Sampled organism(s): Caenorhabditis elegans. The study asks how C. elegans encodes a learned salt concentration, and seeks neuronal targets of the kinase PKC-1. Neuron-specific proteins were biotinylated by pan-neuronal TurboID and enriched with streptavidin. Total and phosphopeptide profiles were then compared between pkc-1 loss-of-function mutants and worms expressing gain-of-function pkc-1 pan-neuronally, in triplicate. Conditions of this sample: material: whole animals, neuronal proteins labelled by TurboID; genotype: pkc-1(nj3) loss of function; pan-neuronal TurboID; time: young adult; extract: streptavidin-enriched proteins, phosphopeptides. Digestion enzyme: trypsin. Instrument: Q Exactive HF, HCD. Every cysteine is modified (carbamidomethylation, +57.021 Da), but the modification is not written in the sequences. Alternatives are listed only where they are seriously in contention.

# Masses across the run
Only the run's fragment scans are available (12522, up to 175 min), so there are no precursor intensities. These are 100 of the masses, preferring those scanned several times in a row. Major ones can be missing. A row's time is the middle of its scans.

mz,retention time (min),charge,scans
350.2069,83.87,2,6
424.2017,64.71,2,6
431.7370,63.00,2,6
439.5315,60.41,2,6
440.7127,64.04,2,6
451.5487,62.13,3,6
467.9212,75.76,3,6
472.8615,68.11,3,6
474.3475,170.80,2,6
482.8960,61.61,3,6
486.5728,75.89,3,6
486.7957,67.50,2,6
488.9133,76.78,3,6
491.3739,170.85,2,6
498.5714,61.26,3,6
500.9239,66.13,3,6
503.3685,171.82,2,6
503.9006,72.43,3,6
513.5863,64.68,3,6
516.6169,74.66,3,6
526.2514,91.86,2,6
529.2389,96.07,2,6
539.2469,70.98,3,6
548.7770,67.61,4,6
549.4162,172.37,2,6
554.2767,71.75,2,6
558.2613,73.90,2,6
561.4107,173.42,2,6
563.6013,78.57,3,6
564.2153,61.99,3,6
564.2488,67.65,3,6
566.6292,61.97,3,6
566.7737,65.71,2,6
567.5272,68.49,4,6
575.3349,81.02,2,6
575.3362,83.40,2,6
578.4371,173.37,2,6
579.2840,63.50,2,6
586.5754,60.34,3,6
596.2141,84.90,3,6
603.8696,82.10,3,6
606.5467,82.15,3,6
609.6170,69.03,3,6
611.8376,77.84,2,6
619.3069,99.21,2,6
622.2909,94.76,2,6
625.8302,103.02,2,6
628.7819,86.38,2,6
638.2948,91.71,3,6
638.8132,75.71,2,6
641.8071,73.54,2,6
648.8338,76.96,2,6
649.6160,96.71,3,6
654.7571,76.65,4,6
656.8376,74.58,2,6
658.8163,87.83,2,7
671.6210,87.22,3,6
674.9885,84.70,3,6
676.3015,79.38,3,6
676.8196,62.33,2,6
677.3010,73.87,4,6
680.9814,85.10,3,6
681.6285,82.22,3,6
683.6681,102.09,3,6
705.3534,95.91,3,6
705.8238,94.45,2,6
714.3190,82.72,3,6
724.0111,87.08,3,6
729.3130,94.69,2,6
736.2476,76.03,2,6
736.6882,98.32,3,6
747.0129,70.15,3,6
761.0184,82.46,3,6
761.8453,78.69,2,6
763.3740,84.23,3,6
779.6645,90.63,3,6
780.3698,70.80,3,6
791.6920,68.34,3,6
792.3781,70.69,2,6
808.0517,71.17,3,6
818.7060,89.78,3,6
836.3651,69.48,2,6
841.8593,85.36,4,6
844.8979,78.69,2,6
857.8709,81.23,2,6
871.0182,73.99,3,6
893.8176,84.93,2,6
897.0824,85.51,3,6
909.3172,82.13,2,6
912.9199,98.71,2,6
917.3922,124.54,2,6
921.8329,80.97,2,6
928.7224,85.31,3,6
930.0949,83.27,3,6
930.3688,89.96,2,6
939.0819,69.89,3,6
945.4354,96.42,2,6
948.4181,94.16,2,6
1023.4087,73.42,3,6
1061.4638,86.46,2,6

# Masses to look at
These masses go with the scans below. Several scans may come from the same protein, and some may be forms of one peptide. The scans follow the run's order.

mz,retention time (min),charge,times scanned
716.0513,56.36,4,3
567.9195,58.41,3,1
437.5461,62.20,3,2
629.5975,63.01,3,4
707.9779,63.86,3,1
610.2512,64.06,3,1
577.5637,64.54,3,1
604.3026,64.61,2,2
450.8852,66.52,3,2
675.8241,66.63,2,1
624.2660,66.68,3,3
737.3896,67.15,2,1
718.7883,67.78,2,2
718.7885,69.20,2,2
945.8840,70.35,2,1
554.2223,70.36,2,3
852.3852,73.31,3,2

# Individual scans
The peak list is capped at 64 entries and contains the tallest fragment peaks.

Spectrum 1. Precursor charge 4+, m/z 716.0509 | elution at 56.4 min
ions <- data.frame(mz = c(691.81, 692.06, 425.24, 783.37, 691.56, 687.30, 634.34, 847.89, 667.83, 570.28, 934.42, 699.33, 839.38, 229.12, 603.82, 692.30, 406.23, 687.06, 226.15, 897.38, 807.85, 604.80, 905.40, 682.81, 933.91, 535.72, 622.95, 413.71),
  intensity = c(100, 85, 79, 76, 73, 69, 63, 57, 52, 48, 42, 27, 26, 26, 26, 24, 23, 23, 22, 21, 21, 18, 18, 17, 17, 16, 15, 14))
Peptide: KPGGTEET[Phospho]DGDEDEDNKDSKVESTAK (85%) or KPGGT[Phospho]EETDGDEDEDNKDSKVESTAK (5%)
The fragments leave the site open.
From: Piezo-type mechanosensitive ion channel component 1 (pezo-1, A0A061ACU2)
Ions assigned (best match):
  406.23 y4
  634.34 y6
  425.24 y8²⁺
  603.82 y11²⁺
  783.37 y14²⁺
  847.89 y15²⁺
  905.40 y16²⁺
  933.91 y17²⁺
  622.95 y17³⁺
  226.15 b2
  570.28 b6
  699.33 b7
  839.38 y15-NH3²⁺
  691.56 parent-H3PO4⁴⁺
  691.81 parent-H3PO4⁴⁺+i
  692.06 parent-H3PO4⁴⁺+2i
  692.30 parent-H3PO4⁴⁺+3i

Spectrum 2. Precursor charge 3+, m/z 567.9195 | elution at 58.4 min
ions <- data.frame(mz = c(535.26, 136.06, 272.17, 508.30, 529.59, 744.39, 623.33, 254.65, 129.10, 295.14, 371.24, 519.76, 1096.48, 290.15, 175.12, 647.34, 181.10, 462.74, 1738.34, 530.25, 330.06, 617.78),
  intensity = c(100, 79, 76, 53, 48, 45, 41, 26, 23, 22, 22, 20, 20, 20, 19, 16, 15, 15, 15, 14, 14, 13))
Peptide: NNRQENGS[Phospho]VDHVPR (90%)
From: Uncharacterized protein (C05E11.3, L8E7Y1)
Ions assigned:
  175.12 y1
  272.17 y2
  371.24 y3
  508.30 y4
  254.65 y4²⁺
  623.33 y5
  1096.48 b10-H3PO4
  535.26 parent-H3PO4³⁺

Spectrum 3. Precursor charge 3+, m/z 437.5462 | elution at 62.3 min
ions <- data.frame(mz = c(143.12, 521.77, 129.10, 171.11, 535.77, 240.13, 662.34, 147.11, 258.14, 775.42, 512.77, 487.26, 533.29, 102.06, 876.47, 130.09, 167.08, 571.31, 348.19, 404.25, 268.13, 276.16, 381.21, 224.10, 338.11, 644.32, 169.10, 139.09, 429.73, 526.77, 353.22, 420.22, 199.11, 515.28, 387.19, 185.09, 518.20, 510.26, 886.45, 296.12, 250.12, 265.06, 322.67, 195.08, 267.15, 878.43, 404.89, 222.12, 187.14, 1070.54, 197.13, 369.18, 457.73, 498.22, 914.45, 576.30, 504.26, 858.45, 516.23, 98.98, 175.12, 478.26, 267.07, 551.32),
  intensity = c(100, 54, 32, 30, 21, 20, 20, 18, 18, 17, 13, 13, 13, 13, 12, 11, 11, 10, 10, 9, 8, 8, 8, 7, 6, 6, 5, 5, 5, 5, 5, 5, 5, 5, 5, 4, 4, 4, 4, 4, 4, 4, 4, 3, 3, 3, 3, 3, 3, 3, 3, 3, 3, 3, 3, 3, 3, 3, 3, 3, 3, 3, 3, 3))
Peptide: AVS[Phospho]PTLEEKEK (99%)
From: GSKIP domain-containing protein (C06A12.3, Q9XU41)
Ions assigned:
  147.11 y1
  276.16 y2
  404.25 y3
  533.29 y4
  267.15 y4²⁺
  662.34 y5
  775.42 y6
  876.47 y7
  487.26 y8²⁺
  171.11 b2
  338.11 b3
  129.10 y1-H2O
  130.09 y1-NH3
  258.14 y2-H2O
  515.28 y4-H2O
  644.32 y5-H2O
  322.67 y5-H2O²⁺
  858.45 y7-H2O
  429.73 y7-H2O²⁺
  478.26 y8-H2O²⁺
  521.77 y9-H3PO4²⁺
  571.31 y10-H3PO4²⁺
  240.13 b3-H3PO4
  518.20 b5-H2O
  551.32 b6-H3PO4
  143.12 a2
  404.89 parent-H3PO4³⁺
  199.11 internal-PT
  265.06 internal-S[Phospho]P
  267.07 internal-VS[Phospho]
  369.18 internal-EEK-H2O
  387.19 internal-EEK
  516.23 internal-EEKE
  102.06 E immonium

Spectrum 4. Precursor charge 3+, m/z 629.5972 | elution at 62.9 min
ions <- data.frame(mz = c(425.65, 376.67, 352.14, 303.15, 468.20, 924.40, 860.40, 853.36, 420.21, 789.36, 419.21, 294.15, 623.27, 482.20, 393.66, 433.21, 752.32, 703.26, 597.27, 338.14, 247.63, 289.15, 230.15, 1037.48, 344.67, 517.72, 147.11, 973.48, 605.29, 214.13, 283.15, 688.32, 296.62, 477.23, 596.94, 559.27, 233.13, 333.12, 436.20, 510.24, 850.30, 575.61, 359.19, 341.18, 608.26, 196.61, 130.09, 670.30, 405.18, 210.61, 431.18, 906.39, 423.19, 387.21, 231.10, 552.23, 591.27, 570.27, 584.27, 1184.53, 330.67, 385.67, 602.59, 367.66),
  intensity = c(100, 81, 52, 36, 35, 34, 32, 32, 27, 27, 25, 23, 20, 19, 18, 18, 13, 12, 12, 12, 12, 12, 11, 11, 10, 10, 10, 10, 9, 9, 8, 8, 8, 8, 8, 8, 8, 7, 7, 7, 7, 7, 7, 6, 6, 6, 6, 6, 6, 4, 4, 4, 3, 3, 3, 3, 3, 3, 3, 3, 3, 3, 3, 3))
Peptide: RGS[Phospho]HGQM[Oxidation]IATEAEEM[Oxidation]K (99%)
From: Calx-beta domain-containing protein (ncx-2, H2KYP2)
Ions assigned:
  147.11 y1
  294.15 y2
  423.19 y3
  552.23 y4
  623.27 y5
  752.32 y6
  853.36 y7
  924.40 y8
  1037.48 y9
  214.13 b2
  703.26 b6
  352.14 b6²⁺
  850.30 b7
  425.65 b7²⁺
  482.20 b8²⁺
  517.72 b9²⁺
  130.09 y1-NH3
  230.15 y2-CH4SO
  359.19 y3-CH4SO
  405.18 y3-H2O
  559.27 y5-CH4SO
  688.32 y6-CH4SO
  789.36 y7-CH4SO
  860.40 y8-CH4SO
  906.39 y8-H2O
  973.48 y9-CH4SO
  510.24 y9-H2O²⁺
  283.15 b3-H3PO4
  420.21 b4-H3PO4
  210.61 b4-H3PO4²⁺
  477.23 b5-H3PO4
  605.29 b6-H3PO4
  303.15 b6-H3PO4²⁺
  433.21 b8-H3PO4²⁺
  596.94 parent-H3PO4³⁺
  608.26 parent-CH4SO³⁺
  231.10 internal-TE
  333.12 internal-GQM[Oxidation]
  431.18 internal-TEAE
  597.27 parent-H3PO4³⁺+i

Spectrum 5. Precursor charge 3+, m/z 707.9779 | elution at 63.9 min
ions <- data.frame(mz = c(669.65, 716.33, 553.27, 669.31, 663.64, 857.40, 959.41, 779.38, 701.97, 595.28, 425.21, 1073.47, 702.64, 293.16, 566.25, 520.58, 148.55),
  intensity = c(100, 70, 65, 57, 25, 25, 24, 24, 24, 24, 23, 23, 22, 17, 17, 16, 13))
Peptide: QIS[Phospho]PGKDDKNENYQYSR (90%)
From: Hypersensitive to pore-forming toxin protein 40 (hpo-40, Q23647)
Ions assigned:
  425.21 y3
  553.27 y4
  716.33 y5
  959.41 y7
  1073.47 y8
  857.40 y14²⁺
  701.97 parent-H2O³⁺

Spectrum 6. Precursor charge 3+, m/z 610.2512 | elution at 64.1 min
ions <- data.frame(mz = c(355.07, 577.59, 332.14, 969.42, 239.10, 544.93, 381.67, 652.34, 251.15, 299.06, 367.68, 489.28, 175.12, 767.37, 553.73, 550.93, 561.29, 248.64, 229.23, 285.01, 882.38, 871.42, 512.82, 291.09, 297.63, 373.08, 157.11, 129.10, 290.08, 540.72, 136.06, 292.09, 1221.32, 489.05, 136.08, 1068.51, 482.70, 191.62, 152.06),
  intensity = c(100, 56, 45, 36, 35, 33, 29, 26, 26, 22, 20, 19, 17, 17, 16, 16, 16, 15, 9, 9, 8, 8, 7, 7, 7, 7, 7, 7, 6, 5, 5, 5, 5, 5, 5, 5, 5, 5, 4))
Peptide: RRS[Phospho]NS[Phospho]VSDDYSVQR (99%)
From: Leucine carboxyl methyltransferase 1 (lcmt-1, P46554)
Ions assigned:
  175.12 y1
  489.28 y4
  652.34 y5
  767.37 y6
  882.38 y7
  969.42 y8
  1068.51 y9
  157.11 b2²⁺
  297.63 b4²⁺
  191.62 b3-H3PO4²⁺
  248.64 b4-H3PO4²⁺
  332.14 b5-H3PO4²⁺
  381.67 b6-H3PO4²⁺
  482.70 b8-H3PO4²⁺
  577.59 parent-H3PO4³⁺
  136.08 Y immonium

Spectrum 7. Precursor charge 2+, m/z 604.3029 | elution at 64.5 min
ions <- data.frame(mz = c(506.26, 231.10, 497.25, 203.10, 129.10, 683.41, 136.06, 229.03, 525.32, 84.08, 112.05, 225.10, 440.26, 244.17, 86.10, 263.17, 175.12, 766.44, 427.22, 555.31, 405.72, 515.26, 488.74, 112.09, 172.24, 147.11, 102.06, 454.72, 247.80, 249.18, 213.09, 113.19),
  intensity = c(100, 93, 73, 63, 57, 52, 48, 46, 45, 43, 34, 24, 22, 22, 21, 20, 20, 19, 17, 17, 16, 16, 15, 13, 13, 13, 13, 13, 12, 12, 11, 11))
Peptide: TEIT[Phospho]PDVKPK (99%)
From: Protein kinase domain-containing protein (CELE_Y105C5A.24, Q9NF64)
Ions assigned:
  147.11 y1
  244.17 y2
  683.41 y6
  231.10 b2
  129.10 y1-H2O
  766.44 y7-H3PO4
  213.09 b2-H2O
  427.22 b4-H3PO4
  203.10 a2
  555.31 parent-H3PO4²⁺
  84.08 K-NH3 immonium
  86.10 L/I immonium
  102.06 E immonium

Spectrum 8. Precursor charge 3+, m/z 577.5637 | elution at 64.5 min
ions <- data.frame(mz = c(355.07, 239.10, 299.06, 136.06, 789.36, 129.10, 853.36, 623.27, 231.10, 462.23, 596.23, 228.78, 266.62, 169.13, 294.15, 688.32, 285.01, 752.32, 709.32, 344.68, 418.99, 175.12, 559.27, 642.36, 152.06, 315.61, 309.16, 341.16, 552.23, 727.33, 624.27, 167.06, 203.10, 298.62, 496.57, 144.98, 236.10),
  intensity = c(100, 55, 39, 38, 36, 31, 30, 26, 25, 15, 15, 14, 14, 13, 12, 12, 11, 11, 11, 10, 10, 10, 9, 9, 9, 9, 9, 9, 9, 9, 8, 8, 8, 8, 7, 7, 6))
Compared with scan 4, this peptide measures about 156.10 Da lighter. Shared peaks include that scan's y2, y4, y5, y6 and y7.
Peptide: GS[Phospho]HGQM[Oxidation]IATEAEEM[Oxidation]K (99%)
From: Calx-beta domain-containing protein (ncx-2, H2KYP2)
Ions assigned:
  294.15 y2
  552.23 y4
  623.27 y5
  752.32 y6
  853.36 y7
  129.10 y1-H2O
  688.32 y6-CH4SO
  789.36 y7-CH4SO
  596.23 b6-H3PO4
  298.62 b6-H3PO4²⁺
  709.32 b7-H3PO4

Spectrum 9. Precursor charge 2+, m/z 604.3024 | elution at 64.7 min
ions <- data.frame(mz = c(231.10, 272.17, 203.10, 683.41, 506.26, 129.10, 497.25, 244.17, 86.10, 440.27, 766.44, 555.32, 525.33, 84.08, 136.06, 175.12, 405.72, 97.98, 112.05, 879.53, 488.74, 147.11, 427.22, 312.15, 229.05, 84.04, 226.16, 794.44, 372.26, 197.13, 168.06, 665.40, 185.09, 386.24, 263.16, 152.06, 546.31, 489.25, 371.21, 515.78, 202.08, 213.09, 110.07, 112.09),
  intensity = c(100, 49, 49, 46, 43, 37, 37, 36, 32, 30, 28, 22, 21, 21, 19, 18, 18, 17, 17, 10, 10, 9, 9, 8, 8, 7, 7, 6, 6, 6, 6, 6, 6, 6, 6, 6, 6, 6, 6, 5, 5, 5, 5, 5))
The same precursor as scan 7 and at about the same time. The peaks in common include scan 7's b2, y1, y2 and y6.
Peptide: TEIT[Phospho]PDVKPK (99%)
From: Protein kinase domain-containing protein (CELE_Y105C5A.24, Q9NF64)
Ions assigned:
  147.11 y1
  244.17 y2
  372.26 y3
  683.41 y6
  489.25 y8²⁺
  231.10 b2
  129.10 y1-H2O
  226.16 y2-H2O
  665.40 y6-H2O
  766.44 y7-H3PO4
  879.53 y8-H3PO4
  440.27 y8-H3PO4²⁺
  213.09 b2-H2O
  427.22 b4-H3PO4
  203.10 a2
  555.32 parent-H3PO4²⁺
  312.15 internal-PDV
  84.04 E-H2O immonium
  84.08 K-NH3 immonium
  86.10 L/I immonium

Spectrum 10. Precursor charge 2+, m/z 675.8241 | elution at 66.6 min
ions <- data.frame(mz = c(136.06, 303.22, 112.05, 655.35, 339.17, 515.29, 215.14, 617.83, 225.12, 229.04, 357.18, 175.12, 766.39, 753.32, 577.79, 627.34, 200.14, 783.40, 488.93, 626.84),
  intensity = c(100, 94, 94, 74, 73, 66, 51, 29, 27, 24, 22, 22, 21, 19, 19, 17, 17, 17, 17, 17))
Peptide: EINLQGT[Phospho]PDKR (99%)
From: Progestin and adipoQ receptor-like protein 1 (paqr-1, Q94177)
Ions assigned:
  175.12 y1
  303.22 y2
  515.29 y4
  753.32 y6
  357.18 b3
  655.35 b6
  783.40 y7-H3PO4
  225.12 b2-H2O
  339.17 b3-H2O
  215.14 a2
  626.84 parent-H3PO4²⁺
  627.34 parent-H3PO4²⁺+i

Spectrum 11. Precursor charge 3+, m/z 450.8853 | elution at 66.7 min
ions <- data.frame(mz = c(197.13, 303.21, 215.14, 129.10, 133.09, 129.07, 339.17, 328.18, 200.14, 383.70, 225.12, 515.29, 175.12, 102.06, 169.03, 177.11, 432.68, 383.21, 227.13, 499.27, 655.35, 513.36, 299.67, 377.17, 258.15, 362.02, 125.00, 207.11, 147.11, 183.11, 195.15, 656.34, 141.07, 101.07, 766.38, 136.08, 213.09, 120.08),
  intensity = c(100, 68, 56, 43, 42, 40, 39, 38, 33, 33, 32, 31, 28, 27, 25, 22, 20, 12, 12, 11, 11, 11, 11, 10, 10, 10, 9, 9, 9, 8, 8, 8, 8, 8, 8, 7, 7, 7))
Same neutral mass as scan 10, at another charge and at about the same time. Recurring here: scan 10's b6, y1, y2 and y4.
Peptide: EINLQGT[Phospho]PDKR (99%)
From: Progestin and adipoQ receptor-like protein 1 (paqr-1, Q94177)
Ions assigned:
  175.12 y1
  303.21 y2
  515.29 y4
  258.15 y4²⁺
  377.17 y6²⁺
  655.35 b6
  299.67 y5-H3PO4²⁺
  328.18 y6-H3PO4²⁺
  432.68 y7-NH3²⁺
  225.12 b2-H2O
  339.17 b3-H2O
  102.06 a1
  215.14 a2
  213.09 internal-PD
  101.07 Q immonium

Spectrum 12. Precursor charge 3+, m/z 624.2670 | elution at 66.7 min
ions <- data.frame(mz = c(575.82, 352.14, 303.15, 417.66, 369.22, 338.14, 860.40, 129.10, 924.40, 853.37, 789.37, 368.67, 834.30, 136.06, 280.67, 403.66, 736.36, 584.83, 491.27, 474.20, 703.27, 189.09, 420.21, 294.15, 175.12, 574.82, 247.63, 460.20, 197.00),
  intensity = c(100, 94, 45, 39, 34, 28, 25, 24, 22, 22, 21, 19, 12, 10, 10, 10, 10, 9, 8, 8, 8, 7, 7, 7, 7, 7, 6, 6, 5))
Against scan 4, the neutral mass is about 15.99 Da lighter. The peaks in common include scan 4's b6, b6²⁺, y2, y7 and y8. Shifted by that mass, divided by the ion's charge: scan 4's b7 to 834.30, b7²⁺ to 417.66, b8²⁺ to 474.20.
Peptide: RGS[Phospho]HGQMIATEAEEM[Oxidation]K (90%)
From: Calx-beta domain-containing protein (ncx-2, H2KYP2)
Ions assigned:
  294.15 y2
  853.37 y7
  924.40 y8
  703.27 b6
  352.14 b6²⁺
  834.30 b7
  417.66 b7²⁺
  474.20 b8²⁺
  129.10 y1-H2O
  789.37 y7-CH4SO
  860.40 y8-CH4SO
  420.21 b4-H3PO4
  303.15 b6-H3PO4²⁺
  368.67 b7-H3PO4²⁺

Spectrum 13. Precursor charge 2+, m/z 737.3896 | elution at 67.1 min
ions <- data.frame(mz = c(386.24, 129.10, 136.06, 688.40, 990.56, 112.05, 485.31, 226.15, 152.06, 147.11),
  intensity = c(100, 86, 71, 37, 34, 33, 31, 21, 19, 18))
Peptide: KPETAS[Phospho]PVVVPAAK (75%) or KPET[Phospho]ASPVVVPAAK (15%)
The fragments leave the site open.
From: Nuclear Pore complex Protein (npp-9, Q86G90)
Ions assigned (best match):
  147.11 y1
  386.24 y4
  485.31 y5
  226.15 b2
  129.10 y1-H2O
  990.56 b10-H3PO4
  688.40 parent-H3PO4²⁺

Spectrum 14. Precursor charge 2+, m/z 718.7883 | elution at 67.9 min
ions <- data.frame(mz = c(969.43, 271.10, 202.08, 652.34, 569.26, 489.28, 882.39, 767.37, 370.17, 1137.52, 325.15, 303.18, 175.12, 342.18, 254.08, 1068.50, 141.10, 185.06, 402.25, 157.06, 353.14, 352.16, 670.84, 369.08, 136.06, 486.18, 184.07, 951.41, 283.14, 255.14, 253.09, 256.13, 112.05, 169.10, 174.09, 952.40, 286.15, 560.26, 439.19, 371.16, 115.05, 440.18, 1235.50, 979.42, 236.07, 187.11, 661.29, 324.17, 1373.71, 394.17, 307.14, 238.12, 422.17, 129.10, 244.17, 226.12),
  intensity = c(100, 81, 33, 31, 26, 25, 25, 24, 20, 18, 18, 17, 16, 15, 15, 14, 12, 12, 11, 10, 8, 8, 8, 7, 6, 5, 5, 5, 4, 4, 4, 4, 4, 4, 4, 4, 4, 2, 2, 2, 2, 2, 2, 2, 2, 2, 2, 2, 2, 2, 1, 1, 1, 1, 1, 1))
Compared with scan 6, the neutral mass is about 392.17 Da lighter. The peaks in common include that scan's y1, y4, y5, y6, y7, y8 and y9.
Peptide: SNS[Phospho]VSDDYSVQR (99%)
From: Leucine carboxyl methyltransferase 1 (lcmt-1, P46554)
Ions assigned:
  175.12 y1
  303.18 y2
  402.25 y3
  489.28 y4
  652.34 y5
  767.37 y6
  882.39 y7
  969.43 y8
  1068.50 y9
  1235.50 y10
  202.08 b2
  369.08 b3
  286.15 y2-NH3
  951.41 y8-H2O
  952.40 y8-NH3
  1137.52 y10-H3PO4
  569.26 y10-H3PO4²⁺
  184.07 b2-H2O
  185.06 b2-NH3
  271.10 b3-H3PO4
  370.17 b4-H3PO4
  174.09 a2
  169.10 internal-VS-H2O
  187.11 internal-VS

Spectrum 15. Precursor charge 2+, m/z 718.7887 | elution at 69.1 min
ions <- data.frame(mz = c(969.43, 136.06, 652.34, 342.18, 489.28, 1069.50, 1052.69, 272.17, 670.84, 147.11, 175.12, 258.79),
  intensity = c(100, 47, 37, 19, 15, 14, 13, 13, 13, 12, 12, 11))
Same precursor as scan 14. A modification may sit on another residue here, which would move the fragments between the two sites. The peaks in common include that scan's y1, y4, y5 and y8.
Peptide: S[Phospho]NSVSDDYSVQR (50%) or SNS[Phospho]VSDDYSVQR (35%)
The fragments leave the site open.
From: Leucine carboxyl methyltransferase 1 (lcmt-1, P46554)
Ions assigned (best match):
  175.12 y1
  489.28 y4
  652.34 y5
  969.43 y8

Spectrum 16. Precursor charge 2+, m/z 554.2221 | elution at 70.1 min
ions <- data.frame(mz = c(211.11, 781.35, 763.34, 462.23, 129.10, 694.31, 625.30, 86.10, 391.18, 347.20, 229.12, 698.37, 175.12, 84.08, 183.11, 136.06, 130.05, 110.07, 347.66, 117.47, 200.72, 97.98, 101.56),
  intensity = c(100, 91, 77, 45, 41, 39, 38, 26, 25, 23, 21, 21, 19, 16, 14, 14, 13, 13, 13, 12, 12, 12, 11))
Peptide: [Acetyl]-SVSS[Phospho]YDTAR (95%)
From: Amino acid transporter transmembrane domain-containing protein (slc-36.2, G4SQY7)
Ions assigned:
  175.12 y1
  347.20 y3
  462.23 y4
  625.30 y5
  130.05 b1
  229.12 b2
  694.31 y6-H3PO4
  347.66 y6-H3PO4²⁺
  781.35 y7-H3PO4
  391.18 y7-H3PO4²⁺
  211.11 b2-H2O

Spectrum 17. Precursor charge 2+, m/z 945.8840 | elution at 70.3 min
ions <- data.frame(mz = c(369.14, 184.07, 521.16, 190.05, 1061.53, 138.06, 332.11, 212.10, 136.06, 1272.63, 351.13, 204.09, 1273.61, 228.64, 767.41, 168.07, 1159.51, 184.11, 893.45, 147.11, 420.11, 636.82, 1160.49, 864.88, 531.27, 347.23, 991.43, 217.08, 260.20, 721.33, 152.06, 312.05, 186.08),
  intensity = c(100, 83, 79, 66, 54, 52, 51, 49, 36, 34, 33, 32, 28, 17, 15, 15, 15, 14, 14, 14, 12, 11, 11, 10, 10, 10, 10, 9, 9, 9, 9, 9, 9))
Peptide: [Acetyl]-M[Oxidation]DDTPNPAGS[Phospho]PHDASIK (99%)
From: Transcription factor egl-13 (egl-13, Q23045)
Ions assigned:
  147.11 y1
  260.20 y2
  347.23 y3
  767.41 y7
  991.43 y9
  1159.51 y11
  190.05 b1
  420.11 b3
  521.16 b4
  893.45 y9-H3PO4
  531.27 y11-H3PO4²⁺
  1272.63 y13-H3PO4
  636.82 y13-H3PO4²⁺
  332.11 internal-DDT

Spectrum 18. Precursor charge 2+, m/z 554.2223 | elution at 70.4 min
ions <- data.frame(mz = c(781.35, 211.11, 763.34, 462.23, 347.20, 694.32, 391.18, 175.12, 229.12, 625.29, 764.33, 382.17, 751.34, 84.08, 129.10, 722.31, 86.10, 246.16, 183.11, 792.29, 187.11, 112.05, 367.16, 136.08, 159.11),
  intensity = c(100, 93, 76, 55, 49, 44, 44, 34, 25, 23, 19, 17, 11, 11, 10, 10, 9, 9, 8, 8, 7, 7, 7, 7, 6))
Same precursor as scan 16 and at about the same time. Recurring here: scan 16's b2, y1, y3, y4 and y5.
Peptide: [Acetyl]-SVSS[Phospho]YDTAR (99%)
From: Amino acid transporter transmembrane domain-containing protein (slc-36.2, G4SQY7)
Ions assigned:
  175.12 y1
  246.16 y2
  347.20 y3
  462.23 y4
  625.29 y5
  792.29 y6
  229.12 b2
  694.32 y6-H3PO4
  781.35 y7-H3PO4
  391.18 y7-H3PO4²⁺
  211.11 b2-H2O
  159.11 internal-VS-CO
  187.11 internal-VS
  136.08 Y immonium

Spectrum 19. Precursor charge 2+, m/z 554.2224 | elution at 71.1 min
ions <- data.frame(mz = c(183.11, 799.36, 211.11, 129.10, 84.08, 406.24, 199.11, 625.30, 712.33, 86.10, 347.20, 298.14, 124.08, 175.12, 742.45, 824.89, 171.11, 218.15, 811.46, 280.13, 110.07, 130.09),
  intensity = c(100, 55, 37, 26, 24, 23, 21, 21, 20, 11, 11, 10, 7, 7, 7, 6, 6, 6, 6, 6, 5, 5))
The same precursor as scan 18. A modification may sit on another residue here, which would move the fragments between the two sites. Shared peaks include that scan's y1, y3 and y5.
Peptide: [Acetyl]-S[Phospho]VSSYDTAR (99%)
From: Amino acid transporter transmembrane domain-containing protein (slc-36.2, G4SQY7)
Ions assigned:
  175.12 y1
  347.20 y3
  625.30 y5
  712.33 y6
  799.36 y7
  211.11 b2-H3PO4
  298.14 b3-H3PO4

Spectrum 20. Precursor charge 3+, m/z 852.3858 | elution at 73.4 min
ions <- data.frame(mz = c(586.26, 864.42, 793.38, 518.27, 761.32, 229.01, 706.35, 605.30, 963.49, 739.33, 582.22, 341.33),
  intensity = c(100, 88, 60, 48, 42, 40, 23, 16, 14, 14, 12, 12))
Peptide: RAENDPPTS[Phospho]TTEAAAVASTSGTQGR (30%) or RAENDPPT[Phospho]STTEAAAVASTSGTQGR (20%) or RAENDPPTSTT[Phospho]EAAAVASTSGTQGR (20%) or RAENDPPTST[Phospho]TEAAAVASTSGTQGR (20%)
The fragments leave the site open.
From: Piezo-type mechanosensitive ion channel component 1 (pezo-1, A0A061ACU2)
Ions assigned (best match):
  518.27 y5
  605.30 y6
  706.35 y7
  793.38 y8
  864.42 y9
  963.49 y10
  586.26 b5
  761.32 b14²⁺

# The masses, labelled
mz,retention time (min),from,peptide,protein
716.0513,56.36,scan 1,KPGGTEET[Phospho]DGDEDEDNKDSKVESTAK (site uncertain),pezo-1
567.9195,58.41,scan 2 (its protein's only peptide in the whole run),NNRQENGS[Phospho]VDHVPR,C05E11.3 (rests on one peptide)
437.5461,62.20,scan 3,AVS[Phospho]PTLEEKEK,C06A12.3
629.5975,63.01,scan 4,RGS[Phospho]HGQM[Oxidation]IATEAEEM[Oxidation]K,ncx-2
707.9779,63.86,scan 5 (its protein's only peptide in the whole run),QIS[Phospho]PGKDDKNENYQYSR,hpo-40 (rests on one peptide)
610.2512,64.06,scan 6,RRS[Phospho]NS[Phospho]VSDDYSVQR,lcmt-1
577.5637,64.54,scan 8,GS[Phospho]HGQM[Oxidation]IATEAEEM[Oxidation]K,ncx-2
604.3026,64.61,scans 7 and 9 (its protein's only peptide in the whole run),TEIT[Phospho]PDVKPK,Protein kinase domain-containing protein (Q9NF64) (rests on one peptide)
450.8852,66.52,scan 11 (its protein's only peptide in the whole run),EINLQGT[Phospho]PDKR,paqr-1 (rests on one peptide)
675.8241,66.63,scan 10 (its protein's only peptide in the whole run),EINLQGT[Phospho]PDKR,paqr-1 (rests on one peptide)
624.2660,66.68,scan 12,RGS[Phospho]HGQMIATEAEEM[Oxidation]K,ncx-2
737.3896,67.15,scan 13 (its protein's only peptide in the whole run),KPETAS[Phospho]PVVVPAAK (site uncertain),npp-9 (rests on one peptide)
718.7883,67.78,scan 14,SNS[Phospho]VSDDYSVQR,lcmt-1
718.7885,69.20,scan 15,S[Phospho]NSVSDDYSVQR (site uncertain),lcmt-1
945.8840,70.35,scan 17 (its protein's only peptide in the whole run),[Acetyl]-M[Oxidation]DDTPNPAGS[Phospho]PHDASIK,egl-13 (rests on one peptide)
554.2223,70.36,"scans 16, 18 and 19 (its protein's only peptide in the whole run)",[Acetyl]-S[Phospho]VSSYDTAR,slc-36.2 (rests on one peptide)
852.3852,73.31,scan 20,RAENDPPTS[Phospho]TTEAAAVASTSGTQGR (site uncertain),pezo-1

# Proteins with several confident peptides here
- Scans 1 and 20: 2 peptides of Piezo-type mechanosensitive ion channel component 1 (pezo-1, A0A061ACU2). These scans cover residues 775-799 and 1483-1508 of its 2442 residues.
- Scans 4, 8 and 12: 2 peptides of Calx-beta domain-containing protein (ncx-2, H2KYP2). These scans cover residues 249-264 of its 975 residues.
- Scans 6, 14 and 15: 2 peptides of Leucine carboxyl methyltransferase 1 (lcmt-1, P46554). These scans cover residues 20-33 of its 333 residues.